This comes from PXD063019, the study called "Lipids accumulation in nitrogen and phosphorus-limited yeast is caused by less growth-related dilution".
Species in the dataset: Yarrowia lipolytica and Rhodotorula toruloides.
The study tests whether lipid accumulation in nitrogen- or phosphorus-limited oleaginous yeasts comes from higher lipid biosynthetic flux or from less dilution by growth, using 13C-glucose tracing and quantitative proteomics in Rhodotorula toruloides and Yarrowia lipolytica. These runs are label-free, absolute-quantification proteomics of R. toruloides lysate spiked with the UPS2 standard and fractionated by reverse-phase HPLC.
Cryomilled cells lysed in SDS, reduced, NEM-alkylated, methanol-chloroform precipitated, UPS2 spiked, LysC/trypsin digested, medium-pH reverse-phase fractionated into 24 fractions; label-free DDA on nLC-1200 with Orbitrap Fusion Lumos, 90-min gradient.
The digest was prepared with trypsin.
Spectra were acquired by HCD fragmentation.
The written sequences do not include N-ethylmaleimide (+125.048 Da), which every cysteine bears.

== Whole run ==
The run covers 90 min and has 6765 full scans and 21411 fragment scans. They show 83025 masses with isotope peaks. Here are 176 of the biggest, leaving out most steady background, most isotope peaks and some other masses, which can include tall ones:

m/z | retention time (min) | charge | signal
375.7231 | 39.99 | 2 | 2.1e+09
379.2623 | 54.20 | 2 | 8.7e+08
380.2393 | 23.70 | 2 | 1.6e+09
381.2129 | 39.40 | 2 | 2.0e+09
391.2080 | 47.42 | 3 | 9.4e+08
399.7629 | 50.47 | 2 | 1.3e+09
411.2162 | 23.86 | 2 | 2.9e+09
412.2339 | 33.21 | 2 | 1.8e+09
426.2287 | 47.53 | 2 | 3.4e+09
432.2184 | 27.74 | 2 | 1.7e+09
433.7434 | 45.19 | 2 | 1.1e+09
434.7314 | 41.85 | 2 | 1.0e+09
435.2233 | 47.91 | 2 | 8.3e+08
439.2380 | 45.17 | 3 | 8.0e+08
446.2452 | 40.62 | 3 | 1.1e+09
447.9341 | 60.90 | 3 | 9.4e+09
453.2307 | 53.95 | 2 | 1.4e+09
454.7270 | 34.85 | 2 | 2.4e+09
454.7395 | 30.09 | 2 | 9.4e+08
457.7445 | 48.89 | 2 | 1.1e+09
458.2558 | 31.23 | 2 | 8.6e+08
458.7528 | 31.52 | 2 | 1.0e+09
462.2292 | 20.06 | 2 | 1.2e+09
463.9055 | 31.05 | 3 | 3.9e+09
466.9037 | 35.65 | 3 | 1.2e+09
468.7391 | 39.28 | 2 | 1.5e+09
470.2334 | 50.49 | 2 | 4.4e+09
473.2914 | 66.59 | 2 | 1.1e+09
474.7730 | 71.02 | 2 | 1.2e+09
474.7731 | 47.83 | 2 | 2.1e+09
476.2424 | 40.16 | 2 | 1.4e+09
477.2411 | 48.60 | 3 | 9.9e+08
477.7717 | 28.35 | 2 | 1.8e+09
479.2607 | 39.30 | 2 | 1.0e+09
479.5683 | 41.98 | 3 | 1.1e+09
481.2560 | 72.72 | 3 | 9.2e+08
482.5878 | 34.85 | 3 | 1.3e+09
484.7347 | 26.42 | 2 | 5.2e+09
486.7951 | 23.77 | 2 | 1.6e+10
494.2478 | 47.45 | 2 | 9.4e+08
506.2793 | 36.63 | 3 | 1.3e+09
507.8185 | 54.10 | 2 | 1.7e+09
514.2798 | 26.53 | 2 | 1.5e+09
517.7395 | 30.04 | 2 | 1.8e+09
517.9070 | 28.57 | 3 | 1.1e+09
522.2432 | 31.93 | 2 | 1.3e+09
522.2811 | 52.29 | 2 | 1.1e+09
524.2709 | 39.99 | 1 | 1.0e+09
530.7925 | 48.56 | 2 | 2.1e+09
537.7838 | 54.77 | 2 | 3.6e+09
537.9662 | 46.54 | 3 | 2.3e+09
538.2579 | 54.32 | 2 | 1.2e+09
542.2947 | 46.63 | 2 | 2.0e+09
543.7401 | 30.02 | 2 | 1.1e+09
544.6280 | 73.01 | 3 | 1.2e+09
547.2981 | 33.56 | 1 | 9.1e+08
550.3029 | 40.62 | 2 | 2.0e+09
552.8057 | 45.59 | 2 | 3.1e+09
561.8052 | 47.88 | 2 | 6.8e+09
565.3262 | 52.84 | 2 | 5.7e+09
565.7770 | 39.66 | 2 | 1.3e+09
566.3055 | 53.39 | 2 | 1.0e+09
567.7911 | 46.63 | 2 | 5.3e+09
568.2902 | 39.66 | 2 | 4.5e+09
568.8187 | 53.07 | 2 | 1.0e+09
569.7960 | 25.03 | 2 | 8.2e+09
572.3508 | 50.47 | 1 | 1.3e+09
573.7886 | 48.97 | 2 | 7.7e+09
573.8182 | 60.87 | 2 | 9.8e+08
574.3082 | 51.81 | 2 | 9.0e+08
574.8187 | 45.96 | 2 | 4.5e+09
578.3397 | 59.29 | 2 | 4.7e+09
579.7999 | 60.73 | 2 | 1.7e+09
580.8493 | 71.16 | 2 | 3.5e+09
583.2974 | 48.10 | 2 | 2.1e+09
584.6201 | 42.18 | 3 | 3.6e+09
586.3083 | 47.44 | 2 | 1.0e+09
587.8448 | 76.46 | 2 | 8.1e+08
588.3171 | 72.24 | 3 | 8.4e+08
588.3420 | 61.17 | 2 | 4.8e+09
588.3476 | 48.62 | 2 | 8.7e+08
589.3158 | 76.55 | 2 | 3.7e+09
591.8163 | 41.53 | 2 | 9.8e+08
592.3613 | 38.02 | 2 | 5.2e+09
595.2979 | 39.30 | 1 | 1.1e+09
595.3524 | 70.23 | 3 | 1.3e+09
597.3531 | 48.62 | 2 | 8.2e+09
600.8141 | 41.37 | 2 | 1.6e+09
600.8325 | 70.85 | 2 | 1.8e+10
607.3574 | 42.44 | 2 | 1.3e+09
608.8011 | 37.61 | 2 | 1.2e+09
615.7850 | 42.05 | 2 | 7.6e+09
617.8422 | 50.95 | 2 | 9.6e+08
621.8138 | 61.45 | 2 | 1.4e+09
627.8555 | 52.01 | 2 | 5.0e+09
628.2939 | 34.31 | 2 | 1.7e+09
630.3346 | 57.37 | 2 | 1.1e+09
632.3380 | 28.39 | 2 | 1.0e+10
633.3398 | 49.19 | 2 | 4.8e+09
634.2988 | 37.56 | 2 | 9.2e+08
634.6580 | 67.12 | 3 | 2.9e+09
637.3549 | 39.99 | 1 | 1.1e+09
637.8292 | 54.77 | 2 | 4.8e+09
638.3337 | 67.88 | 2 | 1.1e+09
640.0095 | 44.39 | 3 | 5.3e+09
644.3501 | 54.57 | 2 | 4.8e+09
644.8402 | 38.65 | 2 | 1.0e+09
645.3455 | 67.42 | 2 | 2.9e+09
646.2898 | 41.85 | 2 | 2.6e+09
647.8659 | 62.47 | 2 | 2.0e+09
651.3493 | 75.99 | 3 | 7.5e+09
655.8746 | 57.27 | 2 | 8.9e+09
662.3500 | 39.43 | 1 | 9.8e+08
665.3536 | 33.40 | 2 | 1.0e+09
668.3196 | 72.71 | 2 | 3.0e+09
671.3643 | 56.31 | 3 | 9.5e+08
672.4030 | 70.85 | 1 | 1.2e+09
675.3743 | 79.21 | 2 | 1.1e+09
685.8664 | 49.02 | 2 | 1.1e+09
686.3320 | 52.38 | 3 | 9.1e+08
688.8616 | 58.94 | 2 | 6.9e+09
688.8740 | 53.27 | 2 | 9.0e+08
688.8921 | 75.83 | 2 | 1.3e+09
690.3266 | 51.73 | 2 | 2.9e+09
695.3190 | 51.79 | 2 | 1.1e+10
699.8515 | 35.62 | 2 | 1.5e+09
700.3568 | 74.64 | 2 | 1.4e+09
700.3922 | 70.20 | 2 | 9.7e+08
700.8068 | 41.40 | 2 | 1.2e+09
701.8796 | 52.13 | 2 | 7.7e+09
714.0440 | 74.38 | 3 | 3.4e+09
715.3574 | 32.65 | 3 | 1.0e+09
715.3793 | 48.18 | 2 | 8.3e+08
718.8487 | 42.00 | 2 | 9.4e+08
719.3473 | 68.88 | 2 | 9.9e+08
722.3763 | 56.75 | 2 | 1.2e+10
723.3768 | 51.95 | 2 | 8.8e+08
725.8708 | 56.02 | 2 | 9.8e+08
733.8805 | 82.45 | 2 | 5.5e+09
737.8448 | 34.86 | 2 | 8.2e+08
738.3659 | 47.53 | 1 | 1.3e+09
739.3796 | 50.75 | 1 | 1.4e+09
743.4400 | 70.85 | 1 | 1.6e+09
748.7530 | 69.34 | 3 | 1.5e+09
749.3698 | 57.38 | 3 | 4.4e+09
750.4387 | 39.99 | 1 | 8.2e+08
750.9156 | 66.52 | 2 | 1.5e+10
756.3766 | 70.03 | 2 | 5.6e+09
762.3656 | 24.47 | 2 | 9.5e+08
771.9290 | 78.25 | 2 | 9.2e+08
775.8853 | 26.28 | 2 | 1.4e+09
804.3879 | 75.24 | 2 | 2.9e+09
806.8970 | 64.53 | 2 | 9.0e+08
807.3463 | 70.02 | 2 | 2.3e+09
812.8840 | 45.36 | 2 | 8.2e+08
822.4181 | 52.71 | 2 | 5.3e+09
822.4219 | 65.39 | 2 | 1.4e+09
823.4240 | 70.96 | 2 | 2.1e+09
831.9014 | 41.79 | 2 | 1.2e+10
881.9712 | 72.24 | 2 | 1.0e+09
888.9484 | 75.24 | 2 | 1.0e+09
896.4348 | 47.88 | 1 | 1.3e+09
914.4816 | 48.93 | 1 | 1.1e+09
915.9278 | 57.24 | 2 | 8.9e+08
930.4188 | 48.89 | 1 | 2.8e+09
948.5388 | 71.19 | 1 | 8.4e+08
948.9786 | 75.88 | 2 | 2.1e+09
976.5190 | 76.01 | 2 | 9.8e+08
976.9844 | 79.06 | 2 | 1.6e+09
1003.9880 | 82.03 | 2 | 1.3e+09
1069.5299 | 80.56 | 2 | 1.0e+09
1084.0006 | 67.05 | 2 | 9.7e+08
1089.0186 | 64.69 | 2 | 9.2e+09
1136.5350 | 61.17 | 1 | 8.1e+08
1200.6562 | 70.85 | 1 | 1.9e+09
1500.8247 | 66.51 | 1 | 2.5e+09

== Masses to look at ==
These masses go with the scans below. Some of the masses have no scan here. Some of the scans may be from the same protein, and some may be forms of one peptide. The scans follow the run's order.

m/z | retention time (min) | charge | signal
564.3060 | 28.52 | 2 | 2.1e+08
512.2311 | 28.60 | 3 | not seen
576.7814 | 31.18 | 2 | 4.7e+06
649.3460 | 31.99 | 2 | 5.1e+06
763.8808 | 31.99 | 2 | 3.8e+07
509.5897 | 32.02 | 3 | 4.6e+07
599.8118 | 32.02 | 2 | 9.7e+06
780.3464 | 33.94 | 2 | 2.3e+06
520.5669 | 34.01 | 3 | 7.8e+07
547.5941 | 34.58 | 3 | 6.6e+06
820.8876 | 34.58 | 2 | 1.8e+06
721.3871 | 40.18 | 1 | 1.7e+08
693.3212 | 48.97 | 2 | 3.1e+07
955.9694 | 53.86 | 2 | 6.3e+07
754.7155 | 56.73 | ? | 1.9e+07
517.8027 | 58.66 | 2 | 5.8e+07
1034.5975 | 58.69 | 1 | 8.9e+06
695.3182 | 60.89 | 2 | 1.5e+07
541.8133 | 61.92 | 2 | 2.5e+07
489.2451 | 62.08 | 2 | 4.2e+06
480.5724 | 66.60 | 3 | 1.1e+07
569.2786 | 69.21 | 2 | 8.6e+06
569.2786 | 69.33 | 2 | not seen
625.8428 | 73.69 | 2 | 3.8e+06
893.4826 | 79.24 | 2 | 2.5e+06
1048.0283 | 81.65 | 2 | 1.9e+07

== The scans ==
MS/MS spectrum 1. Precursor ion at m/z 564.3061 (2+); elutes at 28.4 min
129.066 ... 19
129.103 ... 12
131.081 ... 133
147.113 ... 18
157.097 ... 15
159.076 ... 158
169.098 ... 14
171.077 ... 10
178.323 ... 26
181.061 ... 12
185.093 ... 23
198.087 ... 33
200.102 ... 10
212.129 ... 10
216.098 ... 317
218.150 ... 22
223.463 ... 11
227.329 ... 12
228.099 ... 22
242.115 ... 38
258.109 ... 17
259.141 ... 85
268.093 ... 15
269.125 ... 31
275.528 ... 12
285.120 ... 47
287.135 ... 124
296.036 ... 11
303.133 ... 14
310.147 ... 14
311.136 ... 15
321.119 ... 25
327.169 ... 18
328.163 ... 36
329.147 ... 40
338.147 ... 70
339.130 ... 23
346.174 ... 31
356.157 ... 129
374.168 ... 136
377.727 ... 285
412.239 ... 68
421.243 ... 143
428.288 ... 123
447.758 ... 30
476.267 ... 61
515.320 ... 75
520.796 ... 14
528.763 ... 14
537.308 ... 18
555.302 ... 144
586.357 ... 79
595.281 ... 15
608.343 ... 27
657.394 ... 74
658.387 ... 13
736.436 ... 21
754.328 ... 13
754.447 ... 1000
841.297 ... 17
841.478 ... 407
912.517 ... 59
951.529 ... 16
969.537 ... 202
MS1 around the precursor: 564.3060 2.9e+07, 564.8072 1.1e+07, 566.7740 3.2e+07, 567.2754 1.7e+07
Peak annotations:
147.113: y1 +K
218.150: y2 +A
428.288: y4 +PL
515.320: y5 +S
586.357: y6 +A
657.394: y7 +A
754.447: y8 +P
377.727: y8++
841.478: y9 +S
421.243: y9++
912.517: y10 +A
969.537: y11 +G
520.796: y12++ +A
159.076: b2 +SA
216.098: b3 +G
287.135: b4 +A
374.168: b5 +S
129.103: y1-H2O
736.436: y8-H2O
412.239: y9-H2O++
447.758: y10-H2O++
951.529: y11-H2O
476.267: y11-H2O++
198.087: b3-H2O
269.125: b4-H2O
356.157: b5-H2O
595.281: b8-H2O
131.081: a2
259.141: a4
346.174: a5
555.302: precursor-H2O++
129.066: AG internal
157.097: SP-CO internal
169.098: PA internal
185.093: SP internal
200.102: AGA internal
327.169: ASPA internal
537.308: PAASPL internal
Possible sequences:
1. SAGASPAASPLAK (firm)

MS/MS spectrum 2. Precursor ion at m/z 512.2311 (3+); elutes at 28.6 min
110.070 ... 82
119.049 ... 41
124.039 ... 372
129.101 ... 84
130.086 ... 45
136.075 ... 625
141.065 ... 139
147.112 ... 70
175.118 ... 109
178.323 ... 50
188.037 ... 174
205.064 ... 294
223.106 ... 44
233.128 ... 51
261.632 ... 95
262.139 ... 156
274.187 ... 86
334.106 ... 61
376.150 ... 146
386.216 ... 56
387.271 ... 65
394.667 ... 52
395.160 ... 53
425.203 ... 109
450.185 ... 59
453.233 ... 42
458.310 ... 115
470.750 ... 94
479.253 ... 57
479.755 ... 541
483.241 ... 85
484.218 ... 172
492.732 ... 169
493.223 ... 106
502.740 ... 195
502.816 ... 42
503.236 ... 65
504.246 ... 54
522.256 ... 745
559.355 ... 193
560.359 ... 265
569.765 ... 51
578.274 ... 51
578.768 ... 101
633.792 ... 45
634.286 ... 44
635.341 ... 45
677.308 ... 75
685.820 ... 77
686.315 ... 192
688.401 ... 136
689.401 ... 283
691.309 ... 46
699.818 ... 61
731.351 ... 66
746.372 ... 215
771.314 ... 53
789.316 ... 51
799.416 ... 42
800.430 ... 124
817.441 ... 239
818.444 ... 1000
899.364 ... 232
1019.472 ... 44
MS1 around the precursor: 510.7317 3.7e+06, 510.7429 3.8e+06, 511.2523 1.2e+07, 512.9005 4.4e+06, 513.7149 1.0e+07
Peak annotations: none made
Possible sequences: not identified
A peptide near this m/z would explain some peaks: GM[Oxidation]EETALVR/2 at m/z 511.25, with y1 175.118, b2 205.064, y2 274.187, b3 334.106, y3 387.271, y4 458.310, y5 559.355, y6 688.401, y7 817.441

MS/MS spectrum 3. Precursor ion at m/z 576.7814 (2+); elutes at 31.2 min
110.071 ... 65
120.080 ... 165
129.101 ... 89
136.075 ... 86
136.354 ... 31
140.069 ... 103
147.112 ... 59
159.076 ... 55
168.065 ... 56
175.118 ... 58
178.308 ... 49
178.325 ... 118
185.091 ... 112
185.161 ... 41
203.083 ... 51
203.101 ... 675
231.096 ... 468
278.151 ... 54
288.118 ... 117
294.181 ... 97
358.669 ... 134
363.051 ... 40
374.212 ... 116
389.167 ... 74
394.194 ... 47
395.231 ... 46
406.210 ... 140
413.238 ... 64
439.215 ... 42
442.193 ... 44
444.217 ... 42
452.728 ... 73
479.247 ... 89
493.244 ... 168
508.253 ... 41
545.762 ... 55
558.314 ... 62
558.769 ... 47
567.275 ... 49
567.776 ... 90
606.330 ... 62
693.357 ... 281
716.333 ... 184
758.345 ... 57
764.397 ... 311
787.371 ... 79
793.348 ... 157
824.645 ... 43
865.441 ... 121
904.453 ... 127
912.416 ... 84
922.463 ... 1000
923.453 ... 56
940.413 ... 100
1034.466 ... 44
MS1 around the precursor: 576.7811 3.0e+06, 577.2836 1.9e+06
Peak annotations:
147.112: y1 +K
278.151: y2 +M
406.210: y4 +GA
493.244: y5 +S
606.330: y6 +I
693.357: y7 +S
764.397: y8 +A
865.441: y9 +T
922.463: y10 +G
231.096: b2 +TE
288.118: b3 +G
389.167: b4 +T
129.101: y1-H2O
904.453: y10-H2O
452.728: y10-H2O++
1034.466: y11-NH3
442.193: b5-H2O
203.101: a2
567.776: precursor-H2O++
159.076: GT internal
203.083: AM internal
Possible sequences:
1. TEGTASISGAMK (firm)

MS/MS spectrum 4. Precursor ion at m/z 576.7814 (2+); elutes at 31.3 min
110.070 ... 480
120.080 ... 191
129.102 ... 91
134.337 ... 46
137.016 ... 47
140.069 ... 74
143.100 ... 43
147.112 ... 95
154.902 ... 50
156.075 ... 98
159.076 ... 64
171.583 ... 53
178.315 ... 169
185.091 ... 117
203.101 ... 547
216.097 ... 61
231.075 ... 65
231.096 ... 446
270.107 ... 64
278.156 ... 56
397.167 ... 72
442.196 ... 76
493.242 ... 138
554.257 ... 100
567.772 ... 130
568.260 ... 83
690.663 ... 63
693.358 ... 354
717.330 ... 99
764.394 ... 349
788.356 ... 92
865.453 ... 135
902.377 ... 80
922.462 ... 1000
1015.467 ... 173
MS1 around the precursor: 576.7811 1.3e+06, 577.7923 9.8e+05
The same precursor as scan 3 and at about the same time. Recurring here: scan 3's b2, y1, y5, y7, y8 and y10.
Peak annotations:
147.112: y1 +K
493.242: y5
693.358: y7 +SI
764.394: y8 +A
922.462: y10 +GT
231.096: b2 +TE
129.102: y1-H2O
270.107: b3-H2O
442.196: b5-H2O
203.101: a2
567.772: precursor-H2O++
568.260: precursor-NH3++
159.076: GT internal
216.097: SGA internal
Possible sequences:
1. TEGTASISGAMK (firm)

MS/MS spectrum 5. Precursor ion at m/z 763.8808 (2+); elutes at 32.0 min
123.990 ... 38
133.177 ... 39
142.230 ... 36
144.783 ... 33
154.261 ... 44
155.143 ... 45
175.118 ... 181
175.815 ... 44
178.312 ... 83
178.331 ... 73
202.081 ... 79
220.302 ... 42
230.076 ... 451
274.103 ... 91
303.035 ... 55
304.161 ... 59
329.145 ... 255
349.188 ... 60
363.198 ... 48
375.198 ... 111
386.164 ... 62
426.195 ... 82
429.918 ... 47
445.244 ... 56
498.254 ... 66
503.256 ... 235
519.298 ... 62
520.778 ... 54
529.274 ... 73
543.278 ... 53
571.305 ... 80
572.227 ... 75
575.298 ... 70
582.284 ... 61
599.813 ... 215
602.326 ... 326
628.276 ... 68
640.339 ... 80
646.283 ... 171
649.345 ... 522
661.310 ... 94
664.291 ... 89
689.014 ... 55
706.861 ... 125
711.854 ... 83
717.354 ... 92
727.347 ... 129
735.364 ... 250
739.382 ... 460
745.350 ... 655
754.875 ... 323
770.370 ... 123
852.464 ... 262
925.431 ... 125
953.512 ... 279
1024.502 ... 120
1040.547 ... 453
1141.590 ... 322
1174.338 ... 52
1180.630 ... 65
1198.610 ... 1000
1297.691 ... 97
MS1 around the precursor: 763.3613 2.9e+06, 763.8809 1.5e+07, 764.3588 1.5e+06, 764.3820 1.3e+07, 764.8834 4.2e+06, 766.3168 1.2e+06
Peak annotations:
175.118: y1 +R
304.161: y2 +E
375.198: y3 +A
503.256: y4 +Q
602.326: y5 +V
739.382: y6 +H
852.464: y7 +L
953.512: y8 +T
1040.547: y9 +S
520.778: y9++
1141.590: y10 +T
571.305: y10++
1198.610: y11 +G
599.813: y11++
1297.691: y12 +V
649.345: y12++
706.861: y13++ +D
230.076: b2 +ND
329.145: b3 +V
386.164: b4 +G
925.431: b9
1024.502: b10 +V
640.339: y12-H2O++
770.370: b8-H2O
202.081: a2
754.875: precursor-H2O++
Possible sequences:
1. NDVGTSTLHVQAER (firm)

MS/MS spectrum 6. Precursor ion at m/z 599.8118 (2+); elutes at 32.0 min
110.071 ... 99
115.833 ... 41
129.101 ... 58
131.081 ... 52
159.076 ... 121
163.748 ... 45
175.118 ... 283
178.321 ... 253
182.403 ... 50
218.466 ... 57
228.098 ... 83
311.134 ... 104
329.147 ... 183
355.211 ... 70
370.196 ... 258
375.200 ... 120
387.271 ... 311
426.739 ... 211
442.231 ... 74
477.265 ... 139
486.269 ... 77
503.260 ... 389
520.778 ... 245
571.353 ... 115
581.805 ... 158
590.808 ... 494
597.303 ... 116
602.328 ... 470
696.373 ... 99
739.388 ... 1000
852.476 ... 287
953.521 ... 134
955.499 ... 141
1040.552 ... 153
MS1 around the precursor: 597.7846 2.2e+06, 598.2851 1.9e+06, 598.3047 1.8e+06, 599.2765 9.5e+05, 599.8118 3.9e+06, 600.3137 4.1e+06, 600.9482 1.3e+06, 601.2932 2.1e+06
Against scan 5, this peptide measures about 328.14 Da lighter. The two peak together, so the shorter may have broken off the longer in the ion source. Recurring here: scan 5's y3, y4, y5, y6, y7, y8, y9 and y9++. Shifted by that mass: scan 5's b9 to 597.303 (b6 here), b10 to 696.373 (b7 here).
Peak annotations:
175.118: y1 +R
375.200: y3 +AE
503.260: y4 +Q
602.328: y5 +V
739.388: y6 +H
370.196: y6++
852.476: y7 +L
426.739: y7++
953.521: y8 +T
477.265: y8++
1040.552: y9 +S
520.778: y9++
159.076: b2 +GT
597.303: b6
696.373: b7 +V
228.098: b3-H2O
329.147: b4-H2O
442.231: b5-H2O
131.081: a2
590.808: precursor-H2O++
110.071: imm(H)
Possible sequences:
1. GTSTLHVQAER (firm)

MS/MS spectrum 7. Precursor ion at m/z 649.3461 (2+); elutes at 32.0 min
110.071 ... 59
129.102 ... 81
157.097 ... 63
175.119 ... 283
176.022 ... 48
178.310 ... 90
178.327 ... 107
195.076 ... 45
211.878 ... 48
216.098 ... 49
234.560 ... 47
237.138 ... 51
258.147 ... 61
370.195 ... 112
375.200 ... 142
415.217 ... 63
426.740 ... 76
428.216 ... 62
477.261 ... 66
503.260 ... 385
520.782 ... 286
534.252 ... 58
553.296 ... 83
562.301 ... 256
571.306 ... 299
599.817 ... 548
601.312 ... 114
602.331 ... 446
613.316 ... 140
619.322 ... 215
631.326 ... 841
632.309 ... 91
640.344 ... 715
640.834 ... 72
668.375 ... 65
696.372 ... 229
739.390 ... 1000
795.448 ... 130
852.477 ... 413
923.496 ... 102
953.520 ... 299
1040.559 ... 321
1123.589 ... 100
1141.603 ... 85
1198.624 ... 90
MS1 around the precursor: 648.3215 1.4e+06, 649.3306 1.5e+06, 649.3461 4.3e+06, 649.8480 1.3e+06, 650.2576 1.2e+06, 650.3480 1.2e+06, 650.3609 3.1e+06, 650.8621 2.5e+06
Relative to scan 6, the neutral mass is about 99.07 Da heavier. The two peak together, so the shorter may have broken off the longer in the ion source. The peaks in common include scan 6's y6, y6++, y7, y7++, y8, y8++, y9 and y9++. Shifted by that mass: that scan's b2 to 258.147 (b3 here), b6 to 696.372 (b7 here), b7 to 795.448 (b8 here).
Peak annotations:
175.119: y1 +R
375.200: y3 +AE
503.260: y4 +Q
602.331: y5 +V
739.390: y6 +H
370.195: y6++
852.477: y7 +L
426.740: y7++
953.520: y8 +T
477.261: y8++
1040.559: y9 +S
520.782: y9++
1141.603: y10 +T
571.306: y10++
1198.624: y11 +G
599.817: y11++
157.097: b2 +VG
258.147: b3 +T
696.372: b7
795.448: b8 +V
923.496: b9 +Q
1123.589: b11 +AE
562.301: b11++
428.216: b5-H2O
553.296: b11-H2O++
129.102: a2
668.375: a7
640.344: precursor-H2O++
640.834: precursor-NH3++
237.138: HV internal
110.071: imm(H)
Possible sequences:
1. VGTSTLHVQAER (firm)

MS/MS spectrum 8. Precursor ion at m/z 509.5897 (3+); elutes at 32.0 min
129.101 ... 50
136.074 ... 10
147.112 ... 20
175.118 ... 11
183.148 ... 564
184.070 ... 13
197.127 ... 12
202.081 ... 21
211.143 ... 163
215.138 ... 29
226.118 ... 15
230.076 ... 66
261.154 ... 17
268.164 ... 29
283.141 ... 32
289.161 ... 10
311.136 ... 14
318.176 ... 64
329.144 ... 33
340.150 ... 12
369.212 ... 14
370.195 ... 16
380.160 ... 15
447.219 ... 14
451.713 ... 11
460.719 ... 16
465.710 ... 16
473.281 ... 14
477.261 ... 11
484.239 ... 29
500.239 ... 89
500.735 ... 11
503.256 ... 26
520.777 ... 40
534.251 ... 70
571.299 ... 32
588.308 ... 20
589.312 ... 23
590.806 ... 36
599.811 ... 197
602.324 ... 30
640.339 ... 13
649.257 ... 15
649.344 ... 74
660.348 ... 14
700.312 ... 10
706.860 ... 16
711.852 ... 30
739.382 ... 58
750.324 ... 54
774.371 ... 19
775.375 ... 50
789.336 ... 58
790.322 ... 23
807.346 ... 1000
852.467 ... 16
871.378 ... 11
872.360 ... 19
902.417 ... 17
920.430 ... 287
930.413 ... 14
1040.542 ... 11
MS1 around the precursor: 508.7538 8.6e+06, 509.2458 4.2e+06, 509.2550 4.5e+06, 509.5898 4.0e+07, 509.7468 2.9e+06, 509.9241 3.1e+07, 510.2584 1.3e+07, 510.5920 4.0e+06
Same neutral mass as scan 5, in a different charge state and at about the same time. The peaks in common include scan 5's y6, y7, y9, y9++, y10++, y11++, y12++ and y13++.
Peak annotations:
175.118: y1 +R
503.256: y4 +QAE
602.324: y5 +V
739.382: y6 +H
370.195: y6++
852.467: y7 +L
477.261: y8++ +T
1040.542: y9 +S
520.777: y9++
571.299: y10++ +T
599.811: y11++ +G
649.344: y12++ +V
706.860: y13++ +D
230.076: b2 +ND
329.144: b3 +V
590.806: y11-H2O++
640.339: y12-H2O++
311.136: b3-H2O
202.081: a2
Possible sequences:
1. NDVGTSTLHVQAER (firm)

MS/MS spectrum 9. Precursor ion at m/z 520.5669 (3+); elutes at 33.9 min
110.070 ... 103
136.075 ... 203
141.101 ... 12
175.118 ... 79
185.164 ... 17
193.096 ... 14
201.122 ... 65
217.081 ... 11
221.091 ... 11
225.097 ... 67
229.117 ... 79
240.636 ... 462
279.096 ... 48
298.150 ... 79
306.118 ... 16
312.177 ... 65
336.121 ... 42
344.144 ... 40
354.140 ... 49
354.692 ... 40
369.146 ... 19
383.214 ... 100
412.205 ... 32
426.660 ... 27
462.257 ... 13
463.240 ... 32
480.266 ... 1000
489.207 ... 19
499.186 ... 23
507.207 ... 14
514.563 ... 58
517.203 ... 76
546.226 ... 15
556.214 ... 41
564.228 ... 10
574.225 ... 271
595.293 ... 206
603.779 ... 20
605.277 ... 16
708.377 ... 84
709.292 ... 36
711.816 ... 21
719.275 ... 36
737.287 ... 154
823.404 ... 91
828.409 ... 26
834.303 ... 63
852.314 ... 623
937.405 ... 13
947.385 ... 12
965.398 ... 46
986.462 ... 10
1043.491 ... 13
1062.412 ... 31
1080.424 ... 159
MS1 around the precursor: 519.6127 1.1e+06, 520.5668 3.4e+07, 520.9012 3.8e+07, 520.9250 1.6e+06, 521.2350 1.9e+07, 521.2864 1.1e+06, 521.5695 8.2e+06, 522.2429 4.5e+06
Peak annotations:
175.118: y1 +R
312.177: y2 +H
383.214: y3 +A
480.266: y4 +P
240.636: y4++
595.293: y5 +D
298.150: y5++
708.377: y6 +L
354.692: y6++
823.404: y7 +D
412.205: y7++
986.462: y8 +Y
1043.491: y9 +G
603.779: y10++ +Y
711.816: y12++ +SE
225.097: b2 +HS
354.140: b3 +E
517.203: b4 +Y
574.225: b5 +G
737.287: b6 +Y
369.146: b6++
852.314: b7 +D
426.660: b7++
965.398: b8 +L
1080.424: b9 +D
462.257: y4-H2O
463.240: y4-NH3
556.214: b5-H2O
719.275: b6-H2O
834.303: b7-H2O
947.385: b8-H2O
1062.412: b9-H2O
489.207: a4
546.226: a5
709.292: a6
937.405: a8
514.563: precursor-H2O+++
193.096: YG-CO internal
201.122: DL-CO internal
217.081: SE internal
221.091: YG internal
229.117: DL internal
279.096: YD internal
336.121: GYD internal
344.144: DLD internal
507.207: YDLD internal
110.070: imm(H)
136.075: imm(Y)
Possible sequences:
1. HSEYGYDLDPAHR (firm)

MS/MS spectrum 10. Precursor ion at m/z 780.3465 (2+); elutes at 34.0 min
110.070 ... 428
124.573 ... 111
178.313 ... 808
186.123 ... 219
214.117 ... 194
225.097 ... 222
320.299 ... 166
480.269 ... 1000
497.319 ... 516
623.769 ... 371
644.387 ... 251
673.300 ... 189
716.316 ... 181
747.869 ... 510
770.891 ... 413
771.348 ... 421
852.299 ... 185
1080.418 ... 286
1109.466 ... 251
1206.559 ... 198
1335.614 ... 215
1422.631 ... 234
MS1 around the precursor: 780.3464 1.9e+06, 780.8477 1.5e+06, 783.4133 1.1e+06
The same neutral mass as scan 9, at another charge and at about the same time. Shared peaks include that scan's b2, b9 and y4.
Peak annotations:
480.269: y4
1206.559: y10
1335.614: y11 +E
1422.631: y12 +S
225.097: b2 +HS
1080.418: b9
771.348: precursor-H2O++
110.070: imm(H)
Possible sequences:
1. HSEYGYDLDPAHR (good)

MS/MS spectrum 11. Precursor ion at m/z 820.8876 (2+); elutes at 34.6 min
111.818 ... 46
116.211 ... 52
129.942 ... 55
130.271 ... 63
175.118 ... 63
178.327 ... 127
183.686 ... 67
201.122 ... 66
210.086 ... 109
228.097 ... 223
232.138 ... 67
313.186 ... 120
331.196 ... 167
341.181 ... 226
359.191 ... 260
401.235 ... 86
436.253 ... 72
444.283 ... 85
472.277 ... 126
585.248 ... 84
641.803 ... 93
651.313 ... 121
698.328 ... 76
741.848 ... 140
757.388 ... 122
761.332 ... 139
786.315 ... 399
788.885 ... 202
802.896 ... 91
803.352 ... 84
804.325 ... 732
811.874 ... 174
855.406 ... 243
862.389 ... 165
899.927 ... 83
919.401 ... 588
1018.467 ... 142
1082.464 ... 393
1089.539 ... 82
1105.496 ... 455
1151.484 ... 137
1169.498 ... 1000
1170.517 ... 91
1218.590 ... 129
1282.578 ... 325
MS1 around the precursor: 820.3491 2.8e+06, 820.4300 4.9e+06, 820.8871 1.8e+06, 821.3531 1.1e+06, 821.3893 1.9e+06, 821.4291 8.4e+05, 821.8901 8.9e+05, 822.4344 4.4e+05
Peak annotations:
175.118: y1 +R
232.138: y2 +G
761.332: y7
862.389: y8 +T
919.401: y9 +G
1082.464: y10 +Y
1169.498: y11 +S
585.248: y11++
1282.578: y12 +I
641.803: y12++
698.328: y13++ +L
741.848: y14++ +S
359.191: b4
472.277: b5 +I
855.406: y9-CH4SO
1018.467: y10-CH4SO
1105.496: y11-CH4SO
1151.484: y11-H2O
228.097: b3-H2O
341.181: b4-H2O
331.196: a4
444.283: a5
788.885: precursor-CH4SO++
811.874: precursor-H2O++
201.122: SL internal
401.235: SSLI internal
Possible sequences:
1. ASSLISYGTGSTM[Oxidation]HGR (firm)

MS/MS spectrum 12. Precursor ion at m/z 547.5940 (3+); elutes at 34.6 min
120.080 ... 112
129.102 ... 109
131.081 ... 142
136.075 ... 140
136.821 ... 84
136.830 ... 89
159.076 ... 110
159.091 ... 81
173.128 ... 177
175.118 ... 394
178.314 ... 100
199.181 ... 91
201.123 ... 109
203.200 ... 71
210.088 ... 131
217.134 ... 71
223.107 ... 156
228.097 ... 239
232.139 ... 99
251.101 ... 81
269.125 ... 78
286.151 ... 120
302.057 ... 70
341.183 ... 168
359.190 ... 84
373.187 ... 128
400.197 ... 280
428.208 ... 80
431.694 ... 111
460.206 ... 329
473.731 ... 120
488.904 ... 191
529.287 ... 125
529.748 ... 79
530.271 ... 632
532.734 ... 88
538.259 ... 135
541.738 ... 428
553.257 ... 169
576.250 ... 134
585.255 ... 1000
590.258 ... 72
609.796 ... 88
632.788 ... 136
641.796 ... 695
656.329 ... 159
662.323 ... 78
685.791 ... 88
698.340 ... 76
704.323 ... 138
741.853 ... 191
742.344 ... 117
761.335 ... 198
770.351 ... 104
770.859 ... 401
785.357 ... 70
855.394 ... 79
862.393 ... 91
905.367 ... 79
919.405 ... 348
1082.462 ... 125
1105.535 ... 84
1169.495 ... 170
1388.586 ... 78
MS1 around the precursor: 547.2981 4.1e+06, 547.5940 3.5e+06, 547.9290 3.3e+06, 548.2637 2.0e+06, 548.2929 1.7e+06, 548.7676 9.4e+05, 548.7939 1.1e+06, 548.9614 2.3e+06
Same neutral mass as scan 11, in a different charge state and at about the same time. Shared peaks include scan 11's y8, y9, y10, y11, y11++, y12++, y13++ and y14++.
Peak annotations:
175.118: y1 +R
232.139: y2 +G
704.323: y6
761.335: y7 +G
862.393: y8 +T
431.694: y8++
919.405: y9 +G
460.206: y9++
1082.462: y10 +Y
541.738: y10++
1169.495: y11 +S
585.255: y11++
641.796: y12++ +I
698.340: y13++ +L
741.853: y14++ +S
785.357: y15++ +S
159.076: b2 +AS
359.190: b4 +SL
428.208: y9-CH4SO++
532.734: y10-H2O++
553.257: y11-CH4SO++
576.250: y11-H2O++
609.796: y12-CH4SO++
632.788: y12-H2O++
228.097: b3-H2O
341.183: b4-H2O
131.081: a2
173.128: SL-CO internal
201.123: SL internal
223.107: SY-CO internal
251.101: SY internal
136.075: imm(Y)
Possible sequences:
1. ASSLISYGTGSTM[Oxidation]HGR (firm)

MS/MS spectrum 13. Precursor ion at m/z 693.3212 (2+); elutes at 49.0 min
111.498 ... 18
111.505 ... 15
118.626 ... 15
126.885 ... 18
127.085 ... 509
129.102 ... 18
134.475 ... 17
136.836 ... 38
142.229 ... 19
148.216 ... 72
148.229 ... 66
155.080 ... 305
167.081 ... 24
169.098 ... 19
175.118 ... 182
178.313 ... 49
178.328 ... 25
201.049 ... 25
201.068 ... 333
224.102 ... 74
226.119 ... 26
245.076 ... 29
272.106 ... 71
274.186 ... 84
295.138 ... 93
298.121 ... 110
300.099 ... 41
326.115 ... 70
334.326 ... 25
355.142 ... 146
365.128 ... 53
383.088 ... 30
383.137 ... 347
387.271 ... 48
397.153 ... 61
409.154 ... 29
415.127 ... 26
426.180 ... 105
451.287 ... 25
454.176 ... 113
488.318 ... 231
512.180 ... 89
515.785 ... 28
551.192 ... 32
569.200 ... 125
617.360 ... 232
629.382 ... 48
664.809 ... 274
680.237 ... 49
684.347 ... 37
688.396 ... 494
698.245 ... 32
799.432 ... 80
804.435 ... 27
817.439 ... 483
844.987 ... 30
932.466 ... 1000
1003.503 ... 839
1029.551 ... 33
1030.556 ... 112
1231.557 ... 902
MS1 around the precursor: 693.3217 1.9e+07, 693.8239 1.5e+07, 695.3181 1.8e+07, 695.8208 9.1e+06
Peak annotations:
175.118: y1 +R
274.186: y2 +V
387.271: y3 +I
488.318: y4 +T
617.360: y5 +E
688.396: y6 +A
817.439: y7 +E
932.466: y8 +D
1003.503: y9 +A
1231.557: y10 +C
664.809: y11++ +P
155.080: b2 +GP
383.137: b3 +C
454.176: b4 +A
569.200: b5 +D
698.245: b6 +E
799.432: y7-H2O
365.128: b3-H2O
551.192: b5-H2O
680.237: b6-H2O
127.085: a2
355.142: a3
426.180: a4
245.076: DE internal
272.106: CA-CO internal
298.121: PC-CO internal
300.099: CA internal
326.115: PC internal
397.153: PCA internal
415.127: CAD internal
512.180: PCAD internal
Possible sequences:
1. GPCADEAETIVR (firm)

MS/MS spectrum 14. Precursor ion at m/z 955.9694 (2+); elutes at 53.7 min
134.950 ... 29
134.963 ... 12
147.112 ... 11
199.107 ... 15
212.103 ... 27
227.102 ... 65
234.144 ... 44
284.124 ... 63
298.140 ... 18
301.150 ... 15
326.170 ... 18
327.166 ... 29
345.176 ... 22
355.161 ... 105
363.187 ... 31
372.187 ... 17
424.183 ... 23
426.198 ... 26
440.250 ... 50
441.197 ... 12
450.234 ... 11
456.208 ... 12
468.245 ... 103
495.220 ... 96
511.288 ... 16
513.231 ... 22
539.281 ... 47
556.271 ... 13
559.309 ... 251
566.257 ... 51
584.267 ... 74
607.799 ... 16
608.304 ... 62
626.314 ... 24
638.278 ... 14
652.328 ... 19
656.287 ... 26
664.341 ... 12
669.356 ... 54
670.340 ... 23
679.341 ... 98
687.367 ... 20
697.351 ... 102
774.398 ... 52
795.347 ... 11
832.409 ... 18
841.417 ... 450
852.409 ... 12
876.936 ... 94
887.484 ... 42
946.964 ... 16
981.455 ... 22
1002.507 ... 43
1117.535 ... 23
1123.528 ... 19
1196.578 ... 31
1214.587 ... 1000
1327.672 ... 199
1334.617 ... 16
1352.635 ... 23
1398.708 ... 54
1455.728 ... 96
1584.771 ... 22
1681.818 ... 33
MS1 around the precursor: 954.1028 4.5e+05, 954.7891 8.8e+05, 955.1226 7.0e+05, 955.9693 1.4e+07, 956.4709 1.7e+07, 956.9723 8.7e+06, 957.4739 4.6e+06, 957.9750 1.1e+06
Peak annotations:
147.112: y1 +K
234.144: y2 +S
363.187: y3 +E
559.309: y5 +PV
687.367: y6 +Q
774.398: y7 +S
887.484: y8 +L
1002.507: y9 +D
1117.535: y10 +D
1214.587: y11 +P
607.799: y11++
1327.672: y12 +L
664.341: y12++
1398.708: y13 +A
1455.728: y14 +G
1584.771: y15 +E
1681.818: y16 +P
841.417: y16++
876.936: y17++ +A
327.166: b4
456.208: b5 +E
513.231: b6 +G
584.267: b7 +A
697.351: b8 +L
1352.635: b14
345.176: y3-H2O
669.356: y6-H2O
670.340: y6-NH3
1196.578: y11-H2O
832.409: y16-H2O++
212.103: b3-H2O
495.220: b6-H2O
566.257: b7-H2O
679.341: b8-H2O
1334.617: b14-H2O
556.271: a7
946.964: precursor-H2O++
199.107: PE-CO internal
227.102: PE internal
284.124: PEG internal
298.140: APE internal
326.170: LPD internal
355.161: APEG internal
441.197: LPDD internal
468.245: PEGAL internal
656.287: PDDLSQ internal
Possible sequences:
1. ASAPEGALPDDLSQPVESK (firm)

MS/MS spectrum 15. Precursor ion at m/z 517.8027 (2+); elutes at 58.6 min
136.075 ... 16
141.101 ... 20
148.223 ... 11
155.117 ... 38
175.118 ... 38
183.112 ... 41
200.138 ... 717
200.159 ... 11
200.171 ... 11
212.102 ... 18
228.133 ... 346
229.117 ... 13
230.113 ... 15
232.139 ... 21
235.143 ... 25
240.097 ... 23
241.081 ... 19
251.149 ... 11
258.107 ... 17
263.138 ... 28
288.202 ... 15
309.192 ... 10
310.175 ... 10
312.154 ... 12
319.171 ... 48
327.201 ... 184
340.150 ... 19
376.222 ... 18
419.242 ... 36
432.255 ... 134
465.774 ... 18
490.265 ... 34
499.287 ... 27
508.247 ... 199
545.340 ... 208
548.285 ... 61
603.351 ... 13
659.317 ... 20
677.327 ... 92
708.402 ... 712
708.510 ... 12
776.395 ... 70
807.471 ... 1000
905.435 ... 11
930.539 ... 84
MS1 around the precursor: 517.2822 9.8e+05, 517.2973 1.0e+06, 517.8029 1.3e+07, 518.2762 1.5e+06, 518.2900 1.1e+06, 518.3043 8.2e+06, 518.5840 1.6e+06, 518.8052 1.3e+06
Peak annotations:
175.118: y1 +R
232.139: y2 +G
319.171: y3 +S
432.255: y4 +I
545.340: y5 +I
708.402: y6 +Y
807.471: y7 +V
228.133: b2 +NI
327.201: b3 +V
490.265: b4 +Y
603.351: b5 +I
309.192: b3-H2O
310.175: b3-NH3
200.138: a2
235.143: VY-CO internal
263.138: VY internal
376.222: IVY internal
136.075: imm(Y)
Possible sequences:
1. NIVYIISGR (firm)

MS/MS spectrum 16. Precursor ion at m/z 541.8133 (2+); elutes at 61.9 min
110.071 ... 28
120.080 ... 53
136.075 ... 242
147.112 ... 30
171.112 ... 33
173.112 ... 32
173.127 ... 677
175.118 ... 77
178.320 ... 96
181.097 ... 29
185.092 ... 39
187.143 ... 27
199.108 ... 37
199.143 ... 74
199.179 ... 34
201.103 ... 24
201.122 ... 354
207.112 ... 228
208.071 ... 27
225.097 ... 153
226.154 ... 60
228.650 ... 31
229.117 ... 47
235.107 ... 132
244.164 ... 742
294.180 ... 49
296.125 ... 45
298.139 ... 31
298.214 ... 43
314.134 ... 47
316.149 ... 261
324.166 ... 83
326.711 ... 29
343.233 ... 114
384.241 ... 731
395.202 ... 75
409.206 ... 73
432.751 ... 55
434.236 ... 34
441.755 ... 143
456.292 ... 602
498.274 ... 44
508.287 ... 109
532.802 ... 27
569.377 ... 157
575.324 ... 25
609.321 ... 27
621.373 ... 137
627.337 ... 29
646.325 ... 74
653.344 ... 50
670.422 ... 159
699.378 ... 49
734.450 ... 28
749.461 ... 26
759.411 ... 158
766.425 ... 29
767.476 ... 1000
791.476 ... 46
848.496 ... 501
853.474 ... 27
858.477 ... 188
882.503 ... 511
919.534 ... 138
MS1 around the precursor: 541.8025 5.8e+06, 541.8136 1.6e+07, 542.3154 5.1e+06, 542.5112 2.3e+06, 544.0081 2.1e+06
Peak annotations:
175.118: y1 +R
456.292: y4 +PAL
569.377: y5 +L
670.422: y6 +T
767.476: y7 +P
384.241: y7++
882.503: y8 +D
441.755: y8++
201.122: b2 +SL
316.149: b3 +D
627.337: b6 +PTL
326.711: y6-H2O++
749.461: y7-H2O
432.751: y8-H2O++
298.139: b3-H2O
609.321: b6-H2O
173.127: a2
532.802: precursor-H2O++
171.112: PT-CO internal
181.097: PT-H2O internal
199.108: PT internal
229.117: LD internal
296.125: DPT-H2O internal
314.134: DPT internal
Possible sequences:
1. SLDPTLPALR (firm)

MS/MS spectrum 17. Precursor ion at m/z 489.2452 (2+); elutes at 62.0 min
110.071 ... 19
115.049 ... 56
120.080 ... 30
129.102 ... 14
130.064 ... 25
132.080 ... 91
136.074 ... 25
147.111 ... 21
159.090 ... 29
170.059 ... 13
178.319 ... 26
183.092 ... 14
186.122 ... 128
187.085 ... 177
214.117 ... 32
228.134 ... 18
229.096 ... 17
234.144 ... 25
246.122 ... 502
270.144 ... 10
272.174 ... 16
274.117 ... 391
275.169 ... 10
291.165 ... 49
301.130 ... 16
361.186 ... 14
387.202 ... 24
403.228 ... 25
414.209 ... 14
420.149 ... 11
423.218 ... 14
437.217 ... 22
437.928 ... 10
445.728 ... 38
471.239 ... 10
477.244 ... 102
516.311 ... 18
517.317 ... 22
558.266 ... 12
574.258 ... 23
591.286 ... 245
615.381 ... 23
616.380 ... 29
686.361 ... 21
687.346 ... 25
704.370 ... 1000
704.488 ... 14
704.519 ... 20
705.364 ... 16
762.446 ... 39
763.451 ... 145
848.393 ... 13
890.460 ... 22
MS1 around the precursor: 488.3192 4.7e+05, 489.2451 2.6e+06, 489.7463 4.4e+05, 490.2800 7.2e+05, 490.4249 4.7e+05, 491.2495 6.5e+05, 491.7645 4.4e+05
Peak annotations:
147.111: y1 +K
234.144: y2 +S
291.165: y3 +G
477.244: y4 +W
591.286: y5 +N
704.370: y6 +L
445.728: y7++ +W
274.117: b2 +SW
387.202: b3 +L
129.102: y1-H2O
574.258: y5-NH3
686.361: y6-H2O
687.346: y6-NH3
437.217: y7-NH3++
246.122: a2
228.134: LN internal
301.130: NW internal
414.209: WLN internal
159.090: imm(W)
Possible sequences:
1. SWLNWGSK (firm)

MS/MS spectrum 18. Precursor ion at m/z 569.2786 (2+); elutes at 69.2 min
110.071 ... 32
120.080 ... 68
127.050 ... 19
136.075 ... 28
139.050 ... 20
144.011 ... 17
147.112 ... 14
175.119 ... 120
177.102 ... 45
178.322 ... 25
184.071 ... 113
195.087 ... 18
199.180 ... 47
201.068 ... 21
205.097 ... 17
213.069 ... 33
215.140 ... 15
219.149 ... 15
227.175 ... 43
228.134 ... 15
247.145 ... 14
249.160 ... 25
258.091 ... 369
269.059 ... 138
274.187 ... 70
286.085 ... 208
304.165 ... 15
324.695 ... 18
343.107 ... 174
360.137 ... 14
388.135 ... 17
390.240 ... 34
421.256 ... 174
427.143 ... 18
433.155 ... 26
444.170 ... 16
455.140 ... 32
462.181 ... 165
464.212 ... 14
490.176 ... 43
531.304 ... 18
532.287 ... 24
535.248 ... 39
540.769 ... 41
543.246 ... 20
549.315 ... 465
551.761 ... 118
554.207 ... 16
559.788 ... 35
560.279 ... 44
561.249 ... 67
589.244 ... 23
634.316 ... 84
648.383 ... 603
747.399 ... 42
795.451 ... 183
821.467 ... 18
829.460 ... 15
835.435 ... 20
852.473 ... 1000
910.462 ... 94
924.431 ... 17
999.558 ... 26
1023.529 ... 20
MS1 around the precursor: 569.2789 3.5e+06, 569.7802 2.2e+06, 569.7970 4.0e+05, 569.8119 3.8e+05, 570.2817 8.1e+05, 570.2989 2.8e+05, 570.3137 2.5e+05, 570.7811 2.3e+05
Peak annotations:
175.119: y1 +R
274.187: y2 +V
421.256: y3 +F
549.315: y4 +Q
648.383: y5 +V
324.695: y5++
795.451: y6 +F
852.473: y7 +G
540.769: y8++ +C
286.085: b2 +GC
343.107: b3 +G
490.176: b4 +F
589.244: b5 +V
531.304: y4-H2O
532.287: y4-NH3
258.091: a2
462.181: a4
561.249: a5
560.279: precursor-H2O++
177.102: GF-CO internal
205.097: GF internal
219.149: FV-CO internal
228.134: VQ internal
247.145: FV internal
304.165: GFV internal
433.155: CGF internal
120.080: imm(F)
Possible sequences:
1. GCGFVQFVR (firm)

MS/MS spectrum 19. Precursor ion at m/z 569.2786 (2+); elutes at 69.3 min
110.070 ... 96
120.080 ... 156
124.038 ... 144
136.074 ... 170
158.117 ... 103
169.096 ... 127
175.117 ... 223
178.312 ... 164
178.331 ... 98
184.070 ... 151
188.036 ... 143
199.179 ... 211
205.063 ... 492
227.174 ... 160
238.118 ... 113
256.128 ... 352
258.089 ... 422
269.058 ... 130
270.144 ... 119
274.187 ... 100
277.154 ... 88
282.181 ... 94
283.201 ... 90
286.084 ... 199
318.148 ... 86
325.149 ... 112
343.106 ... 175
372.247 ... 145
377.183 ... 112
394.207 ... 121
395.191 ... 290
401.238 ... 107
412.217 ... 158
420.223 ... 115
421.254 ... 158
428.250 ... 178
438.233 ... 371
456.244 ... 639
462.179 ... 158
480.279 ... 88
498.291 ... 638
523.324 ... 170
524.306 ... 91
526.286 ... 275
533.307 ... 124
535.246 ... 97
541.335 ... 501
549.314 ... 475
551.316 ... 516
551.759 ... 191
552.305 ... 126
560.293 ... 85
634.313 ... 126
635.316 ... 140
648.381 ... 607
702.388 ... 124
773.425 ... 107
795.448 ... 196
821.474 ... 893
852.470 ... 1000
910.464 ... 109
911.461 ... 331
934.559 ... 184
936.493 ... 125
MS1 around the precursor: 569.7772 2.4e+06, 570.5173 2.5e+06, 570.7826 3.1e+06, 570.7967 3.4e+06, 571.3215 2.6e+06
Same precursor as scan 18 and at about the same time. Recurring here: scan 18's b3, y1, y2, y3, y4, y5, y6 and y7.
Peak annotations:
175.117: y1 +R
274.187: y2 +V
421.254: y3 +F
549.314: y4 +Q
648.381: y5 +V
795.448: y6 +F
852.470: y7 +G
286.084: b2 +GC
343.106: b3 +G
258.089: a2
120.080: imm(F)
Possible sequences:
1. GCGFVQFVR (firm)

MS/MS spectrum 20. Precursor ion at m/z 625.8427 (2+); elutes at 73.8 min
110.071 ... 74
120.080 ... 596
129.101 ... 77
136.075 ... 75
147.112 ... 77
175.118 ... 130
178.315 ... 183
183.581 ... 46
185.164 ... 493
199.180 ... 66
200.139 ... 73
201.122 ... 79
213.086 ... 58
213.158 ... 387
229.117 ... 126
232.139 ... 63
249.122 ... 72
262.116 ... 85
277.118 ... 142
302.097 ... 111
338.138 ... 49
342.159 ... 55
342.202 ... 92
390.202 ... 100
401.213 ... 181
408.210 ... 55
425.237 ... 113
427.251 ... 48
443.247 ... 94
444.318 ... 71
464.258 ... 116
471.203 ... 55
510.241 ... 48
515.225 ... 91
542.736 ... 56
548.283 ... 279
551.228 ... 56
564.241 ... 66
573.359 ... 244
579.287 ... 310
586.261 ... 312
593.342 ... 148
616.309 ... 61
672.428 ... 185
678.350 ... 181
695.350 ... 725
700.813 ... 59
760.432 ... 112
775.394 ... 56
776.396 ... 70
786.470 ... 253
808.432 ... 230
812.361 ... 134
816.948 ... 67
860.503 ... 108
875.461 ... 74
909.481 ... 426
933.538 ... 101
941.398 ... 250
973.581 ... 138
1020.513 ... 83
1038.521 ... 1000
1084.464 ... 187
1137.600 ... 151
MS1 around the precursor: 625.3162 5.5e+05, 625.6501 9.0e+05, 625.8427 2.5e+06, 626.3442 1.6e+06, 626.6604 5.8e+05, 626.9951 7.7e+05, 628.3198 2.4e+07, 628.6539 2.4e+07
Peak annotations:
175.118: y1 +R
401.213: y3 +PE
548.283: y4 +F
695.350: y5 +F
808.432: y6 +L
909.481: y7 +T
1038.521: y8 +E
1137.600: y9 +V
213.158: b2 +IV
342.202: b3 +E
443.247: b4 +T
1020.513: y8-H2O
425.237: b4-H2O
185.164: a2
201.122: VE-CO internal
229.117: VE internal
120.080: imm(F)
Possible sequences:
1. IVETLFFPER (firm)

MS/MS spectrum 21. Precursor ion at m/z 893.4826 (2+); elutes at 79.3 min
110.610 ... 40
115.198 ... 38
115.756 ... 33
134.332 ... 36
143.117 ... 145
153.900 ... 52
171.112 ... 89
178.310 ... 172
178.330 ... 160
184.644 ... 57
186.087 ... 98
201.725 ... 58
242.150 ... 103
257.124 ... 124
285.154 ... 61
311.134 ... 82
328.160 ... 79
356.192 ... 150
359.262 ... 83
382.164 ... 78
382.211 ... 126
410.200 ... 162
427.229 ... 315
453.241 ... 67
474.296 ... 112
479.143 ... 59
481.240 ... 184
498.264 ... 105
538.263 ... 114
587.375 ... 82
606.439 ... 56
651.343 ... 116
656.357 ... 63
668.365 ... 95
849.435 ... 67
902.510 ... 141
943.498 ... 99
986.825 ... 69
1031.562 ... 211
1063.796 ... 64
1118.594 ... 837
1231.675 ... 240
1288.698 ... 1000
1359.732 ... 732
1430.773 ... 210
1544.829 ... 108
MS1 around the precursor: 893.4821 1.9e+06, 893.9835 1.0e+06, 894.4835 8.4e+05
Peak annotations:
359.262: y3 +LVK
474.296: y4 +D
587.375: y5 +L
902.510: y8 +SEV
1031.562: y9 +E
1118.594: y10 +S
1231.675: y11 +L
1288.698: y12 +G
1359.732: y13 +A
1430.773: y14 +A
1544.829: y15 +N
171.112: b2 +AV
242.150: b3 +A
356.192: b4 +N
427.229: b5 +A
498.264: b6 +A
668.365: b8 +GL
410.200: b5-NH3
481.240: b6-NH3
538.263: b7-NH3
651.343: b8-NH3
143.117: a2
186.087: AN internal
257.124: ANA internal
285.154: VAN internal
328.160: ANAA internal
Possible sequences:
1. AVANAAGLSESEVLDLVK (firm)

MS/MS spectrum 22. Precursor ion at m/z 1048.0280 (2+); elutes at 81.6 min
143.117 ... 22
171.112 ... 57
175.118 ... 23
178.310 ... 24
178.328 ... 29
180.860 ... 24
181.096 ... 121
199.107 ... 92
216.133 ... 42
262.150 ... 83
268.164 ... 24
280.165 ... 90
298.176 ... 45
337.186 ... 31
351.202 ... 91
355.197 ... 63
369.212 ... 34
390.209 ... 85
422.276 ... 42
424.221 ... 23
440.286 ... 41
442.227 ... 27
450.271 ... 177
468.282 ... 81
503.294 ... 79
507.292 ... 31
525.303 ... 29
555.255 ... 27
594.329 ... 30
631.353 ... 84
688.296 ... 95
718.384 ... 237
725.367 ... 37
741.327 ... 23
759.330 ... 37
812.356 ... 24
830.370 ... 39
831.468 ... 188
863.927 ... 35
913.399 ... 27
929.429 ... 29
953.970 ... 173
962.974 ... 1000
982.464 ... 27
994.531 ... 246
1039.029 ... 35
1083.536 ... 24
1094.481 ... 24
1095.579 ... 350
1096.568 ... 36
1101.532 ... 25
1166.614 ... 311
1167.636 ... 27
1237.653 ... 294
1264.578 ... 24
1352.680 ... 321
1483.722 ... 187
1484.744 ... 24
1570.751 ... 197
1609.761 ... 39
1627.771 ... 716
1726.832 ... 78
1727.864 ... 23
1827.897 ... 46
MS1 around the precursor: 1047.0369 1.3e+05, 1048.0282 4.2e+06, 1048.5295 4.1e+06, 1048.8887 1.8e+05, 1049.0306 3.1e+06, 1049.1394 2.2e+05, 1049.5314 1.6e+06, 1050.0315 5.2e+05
Peak annotations:
175.118: y1 +R
262.150: y2 +S
390.209: y3 +Q
503.294: y4 +L
631.353: y5 +Q
718.384: y6 +S
831.468: y7 +L
994.531: y8 +Y
1095.579: y9 +T
1166.614: y10 +A
1237.653: y11 +A
1352.680: y12 +D
1483.722: y13 +M
1570.751: y14 +S
1627.771: y15 +G
1726.832: y16 +V
863.927: y16++
1827.897: y17 +T
962.974: y18++ +P
171.112: b2 +GL
268.164: b3 +P
369.212: b4 +T
468.282: b5 +V
525.303: b6 +G
929.429: b10
1101.532: b12 +AT
1264.578: b13 +Y
1609.761: y15-H2O
953.970: y18-H2O++
351.202: b4-H2O
450.271: b5-H2O
507.292: b6-H2O
594.329: b7-H2O
725.367: b8-H2O
982.464: b11-H2O
143.117: a2
440.286: a5
1039.029: precursor-H2O++
181.096: PT-H2O internal
199.107: PT internal
280.165: PTV-H2O internal
298.176: PTV internal
355.197: PTVG internal
442.227: PTVGS internal
Possible sequences:
1. GLPTVGSMDAATYLSQLQSR (firm)

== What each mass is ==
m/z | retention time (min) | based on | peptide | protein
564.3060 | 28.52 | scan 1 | SAGASPAASPLAK | serine C-palmitoyltransferase (A0A0K3CLU2)
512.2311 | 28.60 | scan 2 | unlabelled | -
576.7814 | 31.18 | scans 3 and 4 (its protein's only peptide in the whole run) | TEGTASISGAMK | Proteophosphoglycan ppg4 (A0A2T0AHV2) (rests on one peptide)
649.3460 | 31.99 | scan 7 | VGTSTLHVQAER | serine C-palmitoyltransferase (A0A0K3CLU2)
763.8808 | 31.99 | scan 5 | NDVGTSTLHVQAER | serine C-palmitoyltransferase (A0A0K3CLU2)
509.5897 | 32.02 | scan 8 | NDVGTSTLHVQAER | serine C-palmitoyltransferase (A0A0K3CLU2)
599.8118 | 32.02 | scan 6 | GTSTLHVQAER | serine C-palmitoyltransferase (A0A0K3CLU2)
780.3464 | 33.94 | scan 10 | HSEYGYDLDPAHR | serine C-palmitoyltransferase (A0A0K3CLU2)
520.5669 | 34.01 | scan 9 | HSEYGYDLDPAHR | serine C-palmitoyltransferase (A0A0K3CLU2)
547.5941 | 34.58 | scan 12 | ASSLISYGTGSTM[Oxidation]HGR | serine C-palmitoyltransferase (A0A0K3CLU2)
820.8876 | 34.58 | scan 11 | ASSLISYGTGSTM[Oxidation]HGR | serine C-palmitoyltransferase (A0A0K3CLU2)
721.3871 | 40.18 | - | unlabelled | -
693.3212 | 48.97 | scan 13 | GPCADEAETIVR | serine C-palmitoyltransferase (A0A0K3CLU2)
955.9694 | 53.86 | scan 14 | ASAPEGALPDDLSQPVESK | FGENESH: predicted gene_2.115 protein (A0A0K3C992)
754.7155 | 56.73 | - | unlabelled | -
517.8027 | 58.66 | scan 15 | NIVYIISGR | FGENESH: predicted gene_2.115 protein (A0A0K3C992)
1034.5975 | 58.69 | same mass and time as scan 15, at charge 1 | NIVYIISGR | FGENESH: predicted gene_2.115 protein (A0A0K3C992)
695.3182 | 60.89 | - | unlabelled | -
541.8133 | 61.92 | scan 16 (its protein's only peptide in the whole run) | SLDPTLPALR | Translin (A0A2S9ZYE0) (rests on one peptide)
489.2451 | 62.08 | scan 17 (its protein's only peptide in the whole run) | SWLNWGSK | Uncharacterized protein (A0A2T0A7V7) (rests on one peptide)
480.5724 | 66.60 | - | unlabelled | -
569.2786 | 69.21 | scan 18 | GCGFVQFVR | BY PROTMAP: gi|472584386|gb|EMS21980.1| mRNA binding post-transcriptional regulator (Csx1) [Rhodosporidium toruloides NP11] gi|647395277|emb|CDR36570.1| RHTO0S02e03928g1_1 [Rhodosporidium toruloides] (A0A0K3CG20)
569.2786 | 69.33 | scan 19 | GCGFVQFVR | BY PROTMAP: gi|472584386|gb|EMS21980.1| mRNA binding post-transcriptional regulator (Csx1) [Rhodosporidium toruloides NP11] gi|647395277|emb|CDR36570.1| RHTO0S02e03928g1_1 [Rhodosporidium toruloides] (A0A0K3CG20)
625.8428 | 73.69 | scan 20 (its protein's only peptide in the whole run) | IVETLFFPER | BY PROTMAP: gi|647400760|emb|CDR46505.1| RHTO0S12e05248g1_1 [Rhodosporidium toruloides] (A0A0K3CNR7) (rests on one peptide)
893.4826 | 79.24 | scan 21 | AVANAAGLSESEVLDLVK | BY PROTMAP: gi|472584386|gb|EMS21980.1| mRNA binding post-transcriptional regulator (Csx1) [Rhodosporidium toruloides NP11] gi|647395277|emb|CDR36570.1| RHTO0S02e03928g1_1 [Rhodosporidium toruloides] (A0A0K3CG20)
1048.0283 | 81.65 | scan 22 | GLPTVGSMDAATYLSQLQSR | serine C-palmitoyltransferase (A0A0K3CLU2)

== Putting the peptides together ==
- Scans 1, 5, 6, 7, 8, 9, 10, 11, 12, 13 and 22: 8 peptides of serine C-palmitoyltransferase (FGENESH: predicted gene_10.103, A0A0K3CLU2). These scans cover residues 89-121, 130-145, 209-221, 356-367 and 378-391 of its 747 residues.
- Scans 14 and 15: 2 peptides of FGENESH: predicted gene_2.115 protein (FGENESH: predicted gene_2.115, A0A0K3C992). These scans cover residues 758-766 and 957-975 of its 1024 residues.
- Scans 18, 19 and 21: 2 peptides of BY PROTMAP: gi|472584386|gb|EMS21980.1| mRNA binding post-transcriptional regulator (Csx1) [Rhodosporidium toruloides NP11] gi|647395277|emb|CDR36570.1| RHTO0S02e03928g1_1 [Rhodosporidium toruloides] (FGENESH: predicted gene_8.385, A0A0K3CG20). These scans cover residues 679-687 and 791-808 of its 1074 residues.